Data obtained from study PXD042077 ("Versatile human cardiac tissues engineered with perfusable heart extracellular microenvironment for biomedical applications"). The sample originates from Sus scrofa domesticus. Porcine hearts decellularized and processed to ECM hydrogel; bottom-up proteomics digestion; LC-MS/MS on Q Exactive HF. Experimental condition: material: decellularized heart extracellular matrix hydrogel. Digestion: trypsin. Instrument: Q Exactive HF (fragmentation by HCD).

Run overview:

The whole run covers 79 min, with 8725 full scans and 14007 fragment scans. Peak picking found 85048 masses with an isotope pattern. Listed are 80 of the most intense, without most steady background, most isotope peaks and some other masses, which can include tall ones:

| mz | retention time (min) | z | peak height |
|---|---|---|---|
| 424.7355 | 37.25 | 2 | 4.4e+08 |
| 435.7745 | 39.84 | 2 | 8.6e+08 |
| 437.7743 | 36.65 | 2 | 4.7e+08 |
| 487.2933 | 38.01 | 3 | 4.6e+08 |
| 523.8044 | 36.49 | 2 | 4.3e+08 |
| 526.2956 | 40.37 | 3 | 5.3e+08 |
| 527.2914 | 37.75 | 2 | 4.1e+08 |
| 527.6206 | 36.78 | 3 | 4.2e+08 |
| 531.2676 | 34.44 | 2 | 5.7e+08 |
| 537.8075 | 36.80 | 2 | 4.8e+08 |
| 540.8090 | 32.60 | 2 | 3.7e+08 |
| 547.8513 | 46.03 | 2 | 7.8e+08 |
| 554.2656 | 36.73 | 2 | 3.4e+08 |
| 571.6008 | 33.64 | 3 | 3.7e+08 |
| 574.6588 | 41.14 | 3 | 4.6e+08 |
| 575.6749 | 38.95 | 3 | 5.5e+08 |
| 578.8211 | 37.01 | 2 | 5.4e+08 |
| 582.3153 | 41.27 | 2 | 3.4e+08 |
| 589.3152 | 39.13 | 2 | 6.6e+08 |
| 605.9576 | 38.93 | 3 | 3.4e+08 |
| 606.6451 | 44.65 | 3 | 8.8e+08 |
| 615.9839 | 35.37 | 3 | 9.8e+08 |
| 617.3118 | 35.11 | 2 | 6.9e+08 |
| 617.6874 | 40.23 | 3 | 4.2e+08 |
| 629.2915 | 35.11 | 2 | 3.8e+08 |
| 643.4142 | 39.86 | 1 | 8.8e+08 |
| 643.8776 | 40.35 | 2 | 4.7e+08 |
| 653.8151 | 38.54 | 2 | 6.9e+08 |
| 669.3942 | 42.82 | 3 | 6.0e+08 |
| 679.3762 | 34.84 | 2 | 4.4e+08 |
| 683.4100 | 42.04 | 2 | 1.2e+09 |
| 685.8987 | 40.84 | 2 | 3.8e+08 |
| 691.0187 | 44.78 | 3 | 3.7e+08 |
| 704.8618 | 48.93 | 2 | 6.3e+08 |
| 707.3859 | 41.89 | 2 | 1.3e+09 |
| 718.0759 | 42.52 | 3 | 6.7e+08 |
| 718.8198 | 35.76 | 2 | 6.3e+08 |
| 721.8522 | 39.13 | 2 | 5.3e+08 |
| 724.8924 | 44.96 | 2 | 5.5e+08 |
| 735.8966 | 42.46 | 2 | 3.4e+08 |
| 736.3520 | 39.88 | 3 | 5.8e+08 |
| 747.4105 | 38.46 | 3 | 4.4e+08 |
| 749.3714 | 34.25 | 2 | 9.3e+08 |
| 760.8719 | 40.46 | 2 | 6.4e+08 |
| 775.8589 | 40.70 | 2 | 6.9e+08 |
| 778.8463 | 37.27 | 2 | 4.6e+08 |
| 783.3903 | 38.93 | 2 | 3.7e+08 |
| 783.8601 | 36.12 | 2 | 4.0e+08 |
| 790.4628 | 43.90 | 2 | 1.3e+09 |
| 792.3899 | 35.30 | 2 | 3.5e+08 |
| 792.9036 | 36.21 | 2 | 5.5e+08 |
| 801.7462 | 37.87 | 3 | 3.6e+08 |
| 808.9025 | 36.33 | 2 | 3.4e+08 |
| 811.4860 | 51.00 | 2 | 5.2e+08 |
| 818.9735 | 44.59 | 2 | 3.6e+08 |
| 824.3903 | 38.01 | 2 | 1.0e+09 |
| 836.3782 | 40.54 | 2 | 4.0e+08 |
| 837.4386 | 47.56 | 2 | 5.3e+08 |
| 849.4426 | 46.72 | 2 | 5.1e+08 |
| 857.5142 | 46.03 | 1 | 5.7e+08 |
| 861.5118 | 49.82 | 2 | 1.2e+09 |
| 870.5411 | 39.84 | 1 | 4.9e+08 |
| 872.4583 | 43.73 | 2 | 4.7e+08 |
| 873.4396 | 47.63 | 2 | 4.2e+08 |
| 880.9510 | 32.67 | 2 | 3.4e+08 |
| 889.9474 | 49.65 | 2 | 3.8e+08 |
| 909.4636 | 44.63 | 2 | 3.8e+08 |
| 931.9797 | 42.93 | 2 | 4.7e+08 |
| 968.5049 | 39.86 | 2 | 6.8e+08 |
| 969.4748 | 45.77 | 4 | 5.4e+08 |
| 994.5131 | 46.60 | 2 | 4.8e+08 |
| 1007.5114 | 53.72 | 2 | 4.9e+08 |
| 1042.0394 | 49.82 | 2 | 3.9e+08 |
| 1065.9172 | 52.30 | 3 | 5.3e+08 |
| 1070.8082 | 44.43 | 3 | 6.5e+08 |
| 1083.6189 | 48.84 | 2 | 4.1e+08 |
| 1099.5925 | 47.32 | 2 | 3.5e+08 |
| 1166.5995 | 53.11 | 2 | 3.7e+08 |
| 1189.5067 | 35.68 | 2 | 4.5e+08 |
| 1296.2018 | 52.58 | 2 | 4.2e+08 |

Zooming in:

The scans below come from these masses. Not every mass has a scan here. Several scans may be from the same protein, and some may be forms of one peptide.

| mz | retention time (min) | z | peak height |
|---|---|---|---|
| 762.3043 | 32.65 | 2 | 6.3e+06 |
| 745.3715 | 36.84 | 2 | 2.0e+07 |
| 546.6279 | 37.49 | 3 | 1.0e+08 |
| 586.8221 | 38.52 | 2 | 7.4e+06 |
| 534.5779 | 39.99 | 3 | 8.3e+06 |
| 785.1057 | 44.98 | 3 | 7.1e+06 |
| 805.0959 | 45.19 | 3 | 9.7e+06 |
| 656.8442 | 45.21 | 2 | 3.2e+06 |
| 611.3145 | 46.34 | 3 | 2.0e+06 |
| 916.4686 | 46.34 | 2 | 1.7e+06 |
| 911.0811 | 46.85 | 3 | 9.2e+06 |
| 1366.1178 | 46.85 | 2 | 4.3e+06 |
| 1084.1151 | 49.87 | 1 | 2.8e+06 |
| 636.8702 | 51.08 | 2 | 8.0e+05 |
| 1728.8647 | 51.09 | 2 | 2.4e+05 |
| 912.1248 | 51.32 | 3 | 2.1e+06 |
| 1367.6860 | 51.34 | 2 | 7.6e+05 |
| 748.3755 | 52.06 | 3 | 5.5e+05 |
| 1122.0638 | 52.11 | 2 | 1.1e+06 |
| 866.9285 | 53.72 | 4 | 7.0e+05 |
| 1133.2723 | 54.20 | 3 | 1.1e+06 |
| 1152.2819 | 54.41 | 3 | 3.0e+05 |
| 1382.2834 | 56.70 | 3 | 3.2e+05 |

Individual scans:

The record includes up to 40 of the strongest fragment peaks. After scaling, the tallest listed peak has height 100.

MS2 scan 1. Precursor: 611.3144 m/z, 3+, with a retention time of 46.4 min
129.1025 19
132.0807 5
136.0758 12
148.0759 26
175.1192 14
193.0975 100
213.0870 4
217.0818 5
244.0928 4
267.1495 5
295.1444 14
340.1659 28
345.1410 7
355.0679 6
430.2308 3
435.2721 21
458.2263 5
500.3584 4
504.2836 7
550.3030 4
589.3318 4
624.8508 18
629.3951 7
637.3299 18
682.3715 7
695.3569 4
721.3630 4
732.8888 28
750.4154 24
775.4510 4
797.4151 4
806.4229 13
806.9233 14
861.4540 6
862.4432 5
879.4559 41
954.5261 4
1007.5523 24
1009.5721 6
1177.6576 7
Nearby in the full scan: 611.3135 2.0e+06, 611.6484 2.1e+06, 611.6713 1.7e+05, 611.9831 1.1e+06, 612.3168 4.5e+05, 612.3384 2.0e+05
Assignment: (cam)-YFTDAGLKELSDFLR
Match probability: 0.85
Lower-ranked matches: something unlisted, 0.15
Matched peaks:
Imm-Y	136.08
y1	175.12
a1	193.10
internal TD	217.08
internal DAG	244.09
a2	340.17
internal TDAG	345.14
y3	435.27
y8++	504.28
y4	550.30
y10++	589.33
y11++	624.85
y5	637.33
y12++	682.37
y13++	732.89
y6	750.42
y14-H2O++	797.42
y14++	806.42
y14++ iso1	806.92
y7-H2O	861.45
y7	879.46
y8	1007.55
y10	1177.66

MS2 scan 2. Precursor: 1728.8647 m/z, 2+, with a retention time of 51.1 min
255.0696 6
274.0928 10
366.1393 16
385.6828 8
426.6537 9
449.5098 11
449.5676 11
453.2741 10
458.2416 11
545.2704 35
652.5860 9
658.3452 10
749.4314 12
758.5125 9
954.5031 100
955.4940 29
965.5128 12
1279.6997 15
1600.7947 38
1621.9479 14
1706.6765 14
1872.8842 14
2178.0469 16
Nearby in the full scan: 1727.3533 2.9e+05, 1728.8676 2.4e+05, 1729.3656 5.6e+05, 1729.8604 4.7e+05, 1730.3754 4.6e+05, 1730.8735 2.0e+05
Assignment: AATAPLLEAVDNLSAFASNPEFSSVPAQISPEGR
Match probability: 0.60
Lower-ranked matches: something unlisted, 0.40
Matched peaks:
internal PLLE	453.27
y4	458.24
y5	545.27
y6	658.35
b8-H2O	749.43
y9	954.50
b13	1279.70
y15	1600.79
y18	1872.88
y21	2178.05

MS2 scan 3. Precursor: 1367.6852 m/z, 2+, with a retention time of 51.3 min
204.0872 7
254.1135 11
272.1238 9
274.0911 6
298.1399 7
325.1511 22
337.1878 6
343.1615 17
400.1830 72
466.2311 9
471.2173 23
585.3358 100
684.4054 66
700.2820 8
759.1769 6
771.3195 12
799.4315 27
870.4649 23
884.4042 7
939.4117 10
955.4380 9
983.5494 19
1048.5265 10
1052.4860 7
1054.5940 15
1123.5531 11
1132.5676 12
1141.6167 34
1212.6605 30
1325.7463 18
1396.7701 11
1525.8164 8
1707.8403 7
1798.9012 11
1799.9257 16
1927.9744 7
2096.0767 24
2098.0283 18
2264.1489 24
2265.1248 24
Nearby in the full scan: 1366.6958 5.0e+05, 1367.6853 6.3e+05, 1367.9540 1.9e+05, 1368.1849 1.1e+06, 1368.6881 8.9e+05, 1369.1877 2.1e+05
Assignment: (ac)-AASAGAPAPAEGSEEALASALADVPELAR
Match probability: 0.99
Lower-ranked matches: none found
Matched peaks:
b3-H2O	254.11
b3	272.12
internal PAE	298.14
b4-H2O	325.15
internal APAP	337.19
b4	343.16
b5	400.18
internal PAPAE	466.23
b6	471.22
y5	585.34
y6	684.41
y7	799.43
y8	870.46
y9	983.55
y21++	1048.53
y10	1054.59
y23-H2O++	1123.55
y23++	1132.57
y11	1141.62
y12	1212.66
y13	1325.75
y14	1396.77
y15	1525.82
y18	1798.90
y19	1927.97
y21	2096.08
y23	2264.15

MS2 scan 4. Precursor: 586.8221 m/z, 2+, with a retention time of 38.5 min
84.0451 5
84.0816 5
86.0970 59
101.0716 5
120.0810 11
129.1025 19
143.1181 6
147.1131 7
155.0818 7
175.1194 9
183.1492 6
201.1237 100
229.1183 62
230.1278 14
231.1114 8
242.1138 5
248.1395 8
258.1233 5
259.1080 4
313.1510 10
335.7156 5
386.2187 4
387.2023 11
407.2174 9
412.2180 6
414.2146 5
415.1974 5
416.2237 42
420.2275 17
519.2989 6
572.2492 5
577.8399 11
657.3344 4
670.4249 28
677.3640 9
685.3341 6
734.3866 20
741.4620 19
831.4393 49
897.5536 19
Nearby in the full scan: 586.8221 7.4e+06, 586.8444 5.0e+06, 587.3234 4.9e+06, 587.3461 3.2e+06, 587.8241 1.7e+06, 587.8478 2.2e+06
Assignment: DILPGSAVC(cam)LK
Match probability: 0.99
Lower-ranked matches: none found
Matched peaks:
Imm-K-NH3	84.08
Imm-L/I	86.10
y1-H2O	129.10
y1	147.11
internal PG	155.08
a2	201.12
b2	229.12
internal PGS	242.11
internal PGSA	313.15
y8-H2O++	407.22
internal PGSAV	412.22
y8++	416.22
y3	420.23
y4	519.30
internal PGSAVC(cam)	572.25
y6	677.36
y7	734.39
y8	831.44

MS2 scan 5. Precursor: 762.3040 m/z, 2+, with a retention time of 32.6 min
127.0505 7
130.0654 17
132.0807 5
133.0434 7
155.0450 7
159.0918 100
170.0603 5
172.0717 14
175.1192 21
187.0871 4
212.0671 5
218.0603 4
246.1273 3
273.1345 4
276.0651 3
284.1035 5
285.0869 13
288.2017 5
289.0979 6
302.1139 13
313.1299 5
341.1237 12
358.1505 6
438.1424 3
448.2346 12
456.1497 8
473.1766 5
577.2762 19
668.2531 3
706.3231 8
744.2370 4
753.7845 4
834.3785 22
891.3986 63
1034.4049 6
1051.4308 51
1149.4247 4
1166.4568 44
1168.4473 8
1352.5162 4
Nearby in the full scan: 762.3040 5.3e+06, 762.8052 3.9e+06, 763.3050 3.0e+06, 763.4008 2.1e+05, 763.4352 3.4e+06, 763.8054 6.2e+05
Assignment: GNWDC(cam)GAGEEC(cam)IR
Match probability: 0.99
Lower-ranked matches: none found
Matched peaks:
Imm-C(cam)	133.04
b2-NH3	155.05
Imm-W	159.09
b2	172.07
y1	175.12
internal C(cam)G	218.06
internal DC(cam)	276.07
y2	288.20
internal C(cam)GA	289.10
internal WD	302.11
b3-NH3	341.12
b3	358.15
y3	448.23
b4-NH3	456.15
b4	473.18
y4	577.28
y11-NH3++	668.25
y5	706.32
b7-NH3	744.24
precursor-NH3++	753.78
y7	834.38
y8	891.40
y9-NH3	1034.40
y9	1051.43
y10-NH3	1149.42
y10	1166.46

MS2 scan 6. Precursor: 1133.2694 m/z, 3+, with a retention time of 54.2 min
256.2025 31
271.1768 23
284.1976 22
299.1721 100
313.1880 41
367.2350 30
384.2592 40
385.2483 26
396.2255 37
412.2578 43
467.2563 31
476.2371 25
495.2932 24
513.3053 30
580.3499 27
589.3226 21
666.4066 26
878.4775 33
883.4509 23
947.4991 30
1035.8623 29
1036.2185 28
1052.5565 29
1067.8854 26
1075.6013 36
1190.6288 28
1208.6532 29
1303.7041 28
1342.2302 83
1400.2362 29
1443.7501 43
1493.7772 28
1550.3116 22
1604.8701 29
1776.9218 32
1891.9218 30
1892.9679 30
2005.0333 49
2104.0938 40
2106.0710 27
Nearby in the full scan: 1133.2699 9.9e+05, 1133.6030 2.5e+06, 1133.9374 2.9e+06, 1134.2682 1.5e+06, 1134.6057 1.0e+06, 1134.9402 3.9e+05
Assignment: GVAALTSDPAVQAIVLDTASDVLDKASSLIEEAK
Match probability: 0.90
Lower-ranked matches: none found
Matched peaks:
a4	271.18
internal AIV	284.20
b4	299.17
internal QAI	313.19
a5	384.26
internal PAVQ	396.23
b5	412.26
y4	476.24
b6-H2O	495.29
b6	513.31
internal PAVQAI	580.35
y5	589.32
b10	883.45
y9	947.50
y20++	1052.56
y10	1075.60
y11	1190.63
y23++	1208.65
y12	1303.70
y26++	1342.23
y29++	1493.78
y30++	1550.31
b17-NH3	1604.87
y17	1776.92
y18	1891.92
y19	2005.03
y20	2104.09

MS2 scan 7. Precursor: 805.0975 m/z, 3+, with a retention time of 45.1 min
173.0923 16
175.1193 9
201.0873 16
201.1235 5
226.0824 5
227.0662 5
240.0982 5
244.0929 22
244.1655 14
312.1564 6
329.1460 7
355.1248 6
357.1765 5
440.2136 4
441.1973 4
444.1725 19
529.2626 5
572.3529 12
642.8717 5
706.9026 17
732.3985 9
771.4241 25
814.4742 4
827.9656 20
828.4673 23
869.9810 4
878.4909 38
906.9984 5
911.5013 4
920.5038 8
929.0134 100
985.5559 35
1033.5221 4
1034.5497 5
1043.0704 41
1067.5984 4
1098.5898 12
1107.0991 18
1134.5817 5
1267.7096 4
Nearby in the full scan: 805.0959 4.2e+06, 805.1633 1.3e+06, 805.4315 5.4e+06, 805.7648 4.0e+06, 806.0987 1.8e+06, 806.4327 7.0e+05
Assignment: AEQDITTLEQSINRLEGQVLR
Match probability: 0.99
Lower-ranked matches: none found
Matched peaks:
a2	173.09
y1	175.12
b2	201.09
internal SI	201.12
internal QD	244.09
b3	329.15
internal QDI	357.18
b4	444.17
y5	572.35
y11++	642.87
y12++	706.90
y13++	771.42
y7	814.47
y14++	827.97
y14++ iso1	828.47
y15-NH3++	869.98
y15++	878.49
y16-NH3++	920.50
y16++	929.01
y17++	985.56
y18-NH3++	1034.55
y18++	1043.07
y9-NH3	1067.60
y19-NH3++	1098.59
y19++	1107.10
y11-NH3	1267.71

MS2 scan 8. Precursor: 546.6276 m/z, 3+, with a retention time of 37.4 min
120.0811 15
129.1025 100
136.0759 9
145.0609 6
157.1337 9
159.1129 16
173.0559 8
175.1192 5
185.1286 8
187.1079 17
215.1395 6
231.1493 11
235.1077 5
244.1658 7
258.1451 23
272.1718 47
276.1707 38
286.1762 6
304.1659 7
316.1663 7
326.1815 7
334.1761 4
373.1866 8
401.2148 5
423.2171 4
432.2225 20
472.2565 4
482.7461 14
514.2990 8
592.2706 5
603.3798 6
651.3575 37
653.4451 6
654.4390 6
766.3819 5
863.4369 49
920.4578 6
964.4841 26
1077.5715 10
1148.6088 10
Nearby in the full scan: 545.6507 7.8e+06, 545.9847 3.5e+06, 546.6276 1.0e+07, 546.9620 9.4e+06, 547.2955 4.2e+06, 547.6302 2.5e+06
Assignment: unknown

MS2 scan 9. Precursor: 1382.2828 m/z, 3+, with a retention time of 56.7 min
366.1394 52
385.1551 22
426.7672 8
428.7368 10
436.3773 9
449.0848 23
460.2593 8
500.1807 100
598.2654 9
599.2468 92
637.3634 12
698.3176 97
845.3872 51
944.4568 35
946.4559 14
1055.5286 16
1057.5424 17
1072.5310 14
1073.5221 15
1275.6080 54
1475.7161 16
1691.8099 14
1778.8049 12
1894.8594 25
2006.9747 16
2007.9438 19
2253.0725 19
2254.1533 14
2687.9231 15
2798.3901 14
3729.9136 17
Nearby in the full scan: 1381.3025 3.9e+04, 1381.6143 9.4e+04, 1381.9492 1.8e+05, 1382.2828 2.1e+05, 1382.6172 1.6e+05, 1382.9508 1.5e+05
Assignment: no reliable match

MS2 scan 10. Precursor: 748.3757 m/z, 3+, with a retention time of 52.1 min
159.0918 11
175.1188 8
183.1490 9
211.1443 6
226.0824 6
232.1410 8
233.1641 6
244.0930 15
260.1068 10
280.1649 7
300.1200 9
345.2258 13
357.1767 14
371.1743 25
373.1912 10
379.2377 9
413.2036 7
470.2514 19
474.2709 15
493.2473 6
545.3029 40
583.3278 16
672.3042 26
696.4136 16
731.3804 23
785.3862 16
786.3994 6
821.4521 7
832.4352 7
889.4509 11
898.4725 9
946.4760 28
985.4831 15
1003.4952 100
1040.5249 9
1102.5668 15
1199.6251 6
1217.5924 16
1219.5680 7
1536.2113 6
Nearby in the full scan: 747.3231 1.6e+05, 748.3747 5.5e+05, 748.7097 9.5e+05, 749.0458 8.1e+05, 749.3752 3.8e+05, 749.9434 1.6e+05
Assignment: SDPLC(cam)VLLQDVGGGTWAELGR
Match probability: 0.99
Lower-ranked matches: none found
Matched peaks:
Imm-W	159.09
y1	175.12
internal PL-CO	183.15
internal PL	211.14
y2	232.14
internal QD	244.09
internal C(cam)V	260.11
b3	300.12
y3	345.23
internal LQD	357.18
internal PLC(cam)	371.17
internal LC(cam)V	373.19
b4	413.20
y4	474.27
y10-H2O++	493.25
y5	545.30
internal PLC(cam)VL	583.33
b6	672.30
internal PLC(cam)VLL	696.41
y6	731.38
b7	785.39
y7	832.44
y8	889.45
b8	898.47
y9	946.48
y10-H2O	985.48
y10	1003.50
y11	1102.57
y12	1217.59

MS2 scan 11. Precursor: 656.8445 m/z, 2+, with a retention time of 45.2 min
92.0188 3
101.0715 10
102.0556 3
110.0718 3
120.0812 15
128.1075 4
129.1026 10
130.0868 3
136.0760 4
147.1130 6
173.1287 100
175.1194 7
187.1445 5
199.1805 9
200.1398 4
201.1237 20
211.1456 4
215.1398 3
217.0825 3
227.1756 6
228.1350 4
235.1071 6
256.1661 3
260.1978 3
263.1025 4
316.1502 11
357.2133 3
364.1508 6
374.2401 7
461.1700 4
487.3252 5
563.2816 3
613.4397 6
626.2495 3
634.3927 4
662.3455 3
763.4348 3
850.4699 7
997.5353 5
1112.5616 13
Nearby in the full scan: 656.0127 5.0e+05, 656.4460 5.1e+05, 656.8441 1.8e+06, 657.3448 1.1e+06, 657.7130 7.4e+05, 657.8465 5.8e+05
Assignment: TVDFSEFLNIK
Match probability: 0.99
Lower-ranked matches: none found
Matched peaks:
Imm-E	102.06
Imm-F	120.08
y1-H2O	129.10
y1-NH3	130.09
y1	147.11
a2	173.13
internal LN-CO	200.14
b2	201.12
internal SE	217.08
internal LN	228.14
internal FS	235.11
y2	260.20
internal DF	263.10
b3	316.15
y3-NH3	357.21
internal FSE	364.15
y3	374.24
y4	487.33
y5	634.39
y6	763.43
y7	850.47
y8	997.54
y9	1112.56

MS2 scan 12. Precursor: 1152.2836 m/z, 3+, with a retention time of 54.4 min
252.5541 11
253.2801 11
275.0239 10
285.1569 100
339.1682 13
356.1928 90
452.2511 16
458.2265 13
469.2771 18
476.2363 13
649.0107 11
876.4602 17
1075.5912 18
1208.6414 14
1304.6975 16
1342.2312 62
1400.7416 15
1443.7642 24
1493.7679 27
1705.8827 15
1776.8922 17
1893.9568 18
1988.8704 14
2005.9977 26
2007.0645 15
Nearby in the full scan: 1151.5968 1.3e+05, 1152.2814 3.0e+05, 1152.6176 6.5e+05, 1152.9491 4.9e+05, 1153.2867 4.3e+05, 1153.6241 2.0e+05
Assignment: (cam)-GVAALTSDPAVQAIVLDTASDVLDKASSLIEEAK
Match probability: 0.40
Lower-ranked matches: something unlisted, 0.60
Matched peaks:
b3	285.16
b4	356.19
y4-H2O	458.23
b5	469.28
y4	476.24
y8	876.46
y10	1075.59
y23++	1208.64
y26++	1342.23
y29++	1493.77
y17	1776.89

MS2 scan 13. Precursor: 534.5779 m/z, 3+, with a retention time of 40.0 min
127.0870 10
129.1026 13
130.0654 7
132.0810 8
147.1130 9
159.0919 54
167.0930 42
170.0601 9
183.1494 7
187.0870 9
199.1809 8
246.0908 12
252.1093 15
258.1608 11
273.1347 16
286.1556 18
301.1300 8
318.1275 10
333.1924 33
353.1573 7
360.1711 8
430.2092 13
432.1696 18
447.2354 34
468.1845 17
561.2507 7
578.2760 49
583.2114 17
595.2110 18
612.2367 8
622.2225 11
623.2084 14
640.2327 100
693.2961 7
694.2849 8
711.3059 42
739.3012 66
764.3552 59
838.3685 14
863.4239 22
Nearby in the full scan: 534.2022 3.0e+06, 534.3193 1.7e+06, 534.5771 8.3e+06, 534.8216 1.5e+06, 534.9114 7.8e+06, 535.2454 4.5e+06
Assignment: no peptide assigned

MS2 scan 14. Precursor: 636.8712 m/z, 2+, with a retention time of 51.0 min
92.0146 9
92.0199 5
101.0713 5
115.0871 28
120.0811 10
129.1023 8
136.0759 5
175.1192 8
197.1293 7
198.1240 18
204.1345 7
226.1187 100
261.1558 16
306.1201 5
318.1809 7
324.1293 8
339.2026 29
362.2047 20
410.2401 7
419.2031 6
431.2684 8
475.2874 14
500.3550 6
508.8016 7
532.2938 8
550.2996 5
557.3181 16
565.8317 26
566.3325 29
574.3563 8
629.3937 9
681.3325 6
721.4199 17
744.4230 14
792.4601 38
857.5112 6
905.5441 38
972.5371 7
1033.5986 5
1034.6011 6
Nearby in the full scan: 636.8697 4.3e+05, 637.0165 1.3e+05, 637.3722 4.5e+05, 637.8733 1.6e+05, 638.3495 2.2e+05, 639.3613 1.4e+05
Assignment: none found

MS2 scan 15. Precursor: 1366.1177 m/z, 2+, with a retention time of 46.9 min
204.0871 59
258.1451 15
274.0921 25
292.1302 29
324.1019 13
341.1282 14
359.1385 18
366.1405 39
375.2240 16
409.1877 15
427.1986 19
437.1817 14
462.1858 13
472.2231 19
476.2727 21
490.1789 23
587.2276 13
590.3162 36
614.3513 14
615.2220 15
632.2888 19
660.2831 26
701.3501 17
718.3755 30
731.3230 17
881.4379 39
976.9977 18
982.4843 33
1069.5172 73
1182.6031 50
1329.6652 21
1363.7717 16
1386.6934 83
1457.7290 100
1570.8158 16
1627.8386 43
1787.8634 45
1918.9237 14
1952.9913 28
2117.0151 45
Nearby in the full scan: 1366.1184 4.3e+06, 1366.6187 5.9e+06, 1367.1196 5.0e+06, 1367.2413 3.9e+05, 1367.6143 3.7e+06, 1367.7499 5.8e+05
Assignment: FGSYC(cam)PTMC(cam)GIAGFLSTYQNTVEK
Match probability: 0.99
Lower-ranked matches: none found
Matched peaks:
y2-H2O	258.15
b3	292.13
internal YC(cam)	324.10
internal C(cam)PT-H2O	341.13
internal C(cam)PT	359.14
y3	375.22
b4-H2O	437.18
internal MC(cam)GI	462.19
y4	476.27
internal C(cam)PTM	490.18
a5	587.23
y5	590.32
b5	615.22
internal PTMC(cam)GI	660.28
y6-NH3	701.35
y6	718.38
y7	881.44
y8	982.48
y9	1069.52
y10	1182.60
y11	1329.67
y12	1386.69
y13	1457.73
y14	1570.82
y15	1627.84
y16	1787.86
y17	1918.92
y19	2117.02

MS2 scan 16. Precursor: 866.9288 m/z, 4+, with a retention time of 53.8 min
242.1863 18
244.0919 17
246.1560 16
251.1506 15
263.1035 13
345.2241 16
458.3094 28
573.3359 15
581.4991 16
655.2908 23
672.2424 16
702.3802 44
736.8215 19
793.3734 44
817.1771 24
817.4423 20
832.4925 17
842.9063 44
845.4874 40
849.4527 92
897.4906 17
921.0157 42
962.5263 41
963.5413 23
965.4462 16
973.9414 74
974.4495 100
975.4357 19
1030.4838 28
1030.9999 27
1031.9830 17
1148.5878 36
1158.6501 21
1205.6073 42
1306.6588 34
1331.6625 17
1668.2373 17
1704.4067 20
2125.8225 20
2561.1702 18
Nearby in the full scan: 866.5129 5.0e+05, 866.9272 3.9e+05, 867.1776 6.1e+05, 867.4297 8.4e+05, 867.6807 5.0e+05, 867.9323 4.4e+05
Assignment: LHDSISEEGFH(cam)YLVFDLVTGGELFEDIVAR
Match probability: 0.55
Lower-ranked matches: LHDSISE(cam)EGFHYLVFDLVTGGELFEDIVAR, 0.05; LHDSISEE(cam)GFHYLVFDLVTGGELFEDIVAR, 0.05; something unlisted, 0.35
Too few site-determining ions to place the modification firmly.
Matched peaks, taking the likeliest candidate:
internal GGE	244.09
y2	246.16
b2	251.15
internal FD	263.10
y3	345.22
y4	458.31
y5	573.34
b11++	655.29
y6	702.38
b12++	736.82
b13++	793.37
b14++	842.91
y7	849.45
y8	962.53
b16++	973.94
b16++ iso1	974.45
b17++	1030.48
y10	1148.59
y11	1205.61
y12	1306.66

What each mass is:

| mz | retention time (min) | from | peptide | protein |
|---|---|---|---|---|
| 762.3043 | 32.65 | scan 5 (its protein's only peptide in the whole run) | GNWDC(cam)GAGEEC(cam)IR | Keratin-associated protein 10-4-like isoform X6 (A0A480VNW9) (or a close relative) (rests on one peptide) |
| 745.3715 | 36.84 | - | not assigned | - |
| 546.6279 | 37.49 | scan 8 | not assigned | - |
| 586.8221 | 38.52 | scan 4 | DILPGSAVC(cam)LK | Ig-like domain-containing protein (A0A5G2QM05) |
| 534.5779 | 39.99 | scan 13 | not assigned | - |
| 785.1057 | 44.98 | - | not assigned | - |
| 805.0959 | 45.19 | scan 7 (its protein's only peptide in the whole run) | AEQDITTLEQSINRLEGQVLR | LRRFIP2 (rests on one peptide) |
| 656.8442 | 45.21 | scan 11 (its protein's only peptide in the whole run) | TVDFSEFLNIK | ITGB1BP2 (rests on one peptide) |
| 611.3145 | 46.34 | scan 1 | (cam)-YFTDAGLKELSDFLR | BZW2 |
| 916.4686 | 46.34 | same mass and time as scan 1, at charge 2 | (cam)-YFTDAGLKELSDFLR | BZW2 |
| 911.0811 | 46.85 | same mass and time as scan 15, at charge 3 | FGSYC(cam)PTMC(cam)GIAGFLSTYQNTVEK | FGG |
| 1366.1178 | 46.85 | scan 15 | FGSYC(cam)PTMC(cam)GIAGFLSTYQNTVEK | FGG |
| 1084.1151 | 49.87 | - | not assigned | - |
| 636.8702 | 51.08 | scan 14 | not assigned | - |
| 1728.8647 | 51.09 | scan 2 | AATAPLLEAVDNLSAFASNPEFSSVPAQISPEGR (uncertain) | Talin-1 (A0A480QBY4), if the peptide is right |
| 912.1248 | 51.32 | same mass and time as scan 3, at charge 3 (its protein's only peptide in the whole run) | (ac)-AASAGAPAPAEGSEEALASALADVPELAR | GBE1 (rests on one peptide) |
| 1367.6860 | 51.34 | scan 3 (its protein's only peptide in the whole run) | (ac)-AASAGAPAPAEGSEEALASALADVPELAR | GBE1 (rests on one peptide) |
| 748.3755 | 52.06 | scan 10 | SDPLC(cam)VLLQDVGGGTWAELGR | CPNE1 |
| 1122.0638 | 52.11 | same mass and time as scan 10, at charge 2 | SDPLC(cam)VLLQDVGGGTWAELGR | CPNE1 |
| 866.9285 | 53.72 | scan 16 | LHDSISEEGFH(cam)YLVFDLVTGGELFEDIVAR (uncertain) | CAMK2D, if the peptide is right |
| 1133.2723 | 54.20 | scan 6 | GVAALTSDPAVQAIVLDTASDVLDKASSLIEEAK | Talin-1 (A0A480QBY4) |
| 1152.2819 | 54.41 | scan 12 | (cam)-GVAALTSDPAVQAIVLDTASDVLDKASSLIEEAK (only a guess) | Talin-1 (A0A480QBY4), if the peptide is right |
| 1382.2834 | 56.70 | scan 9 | not assigned | - |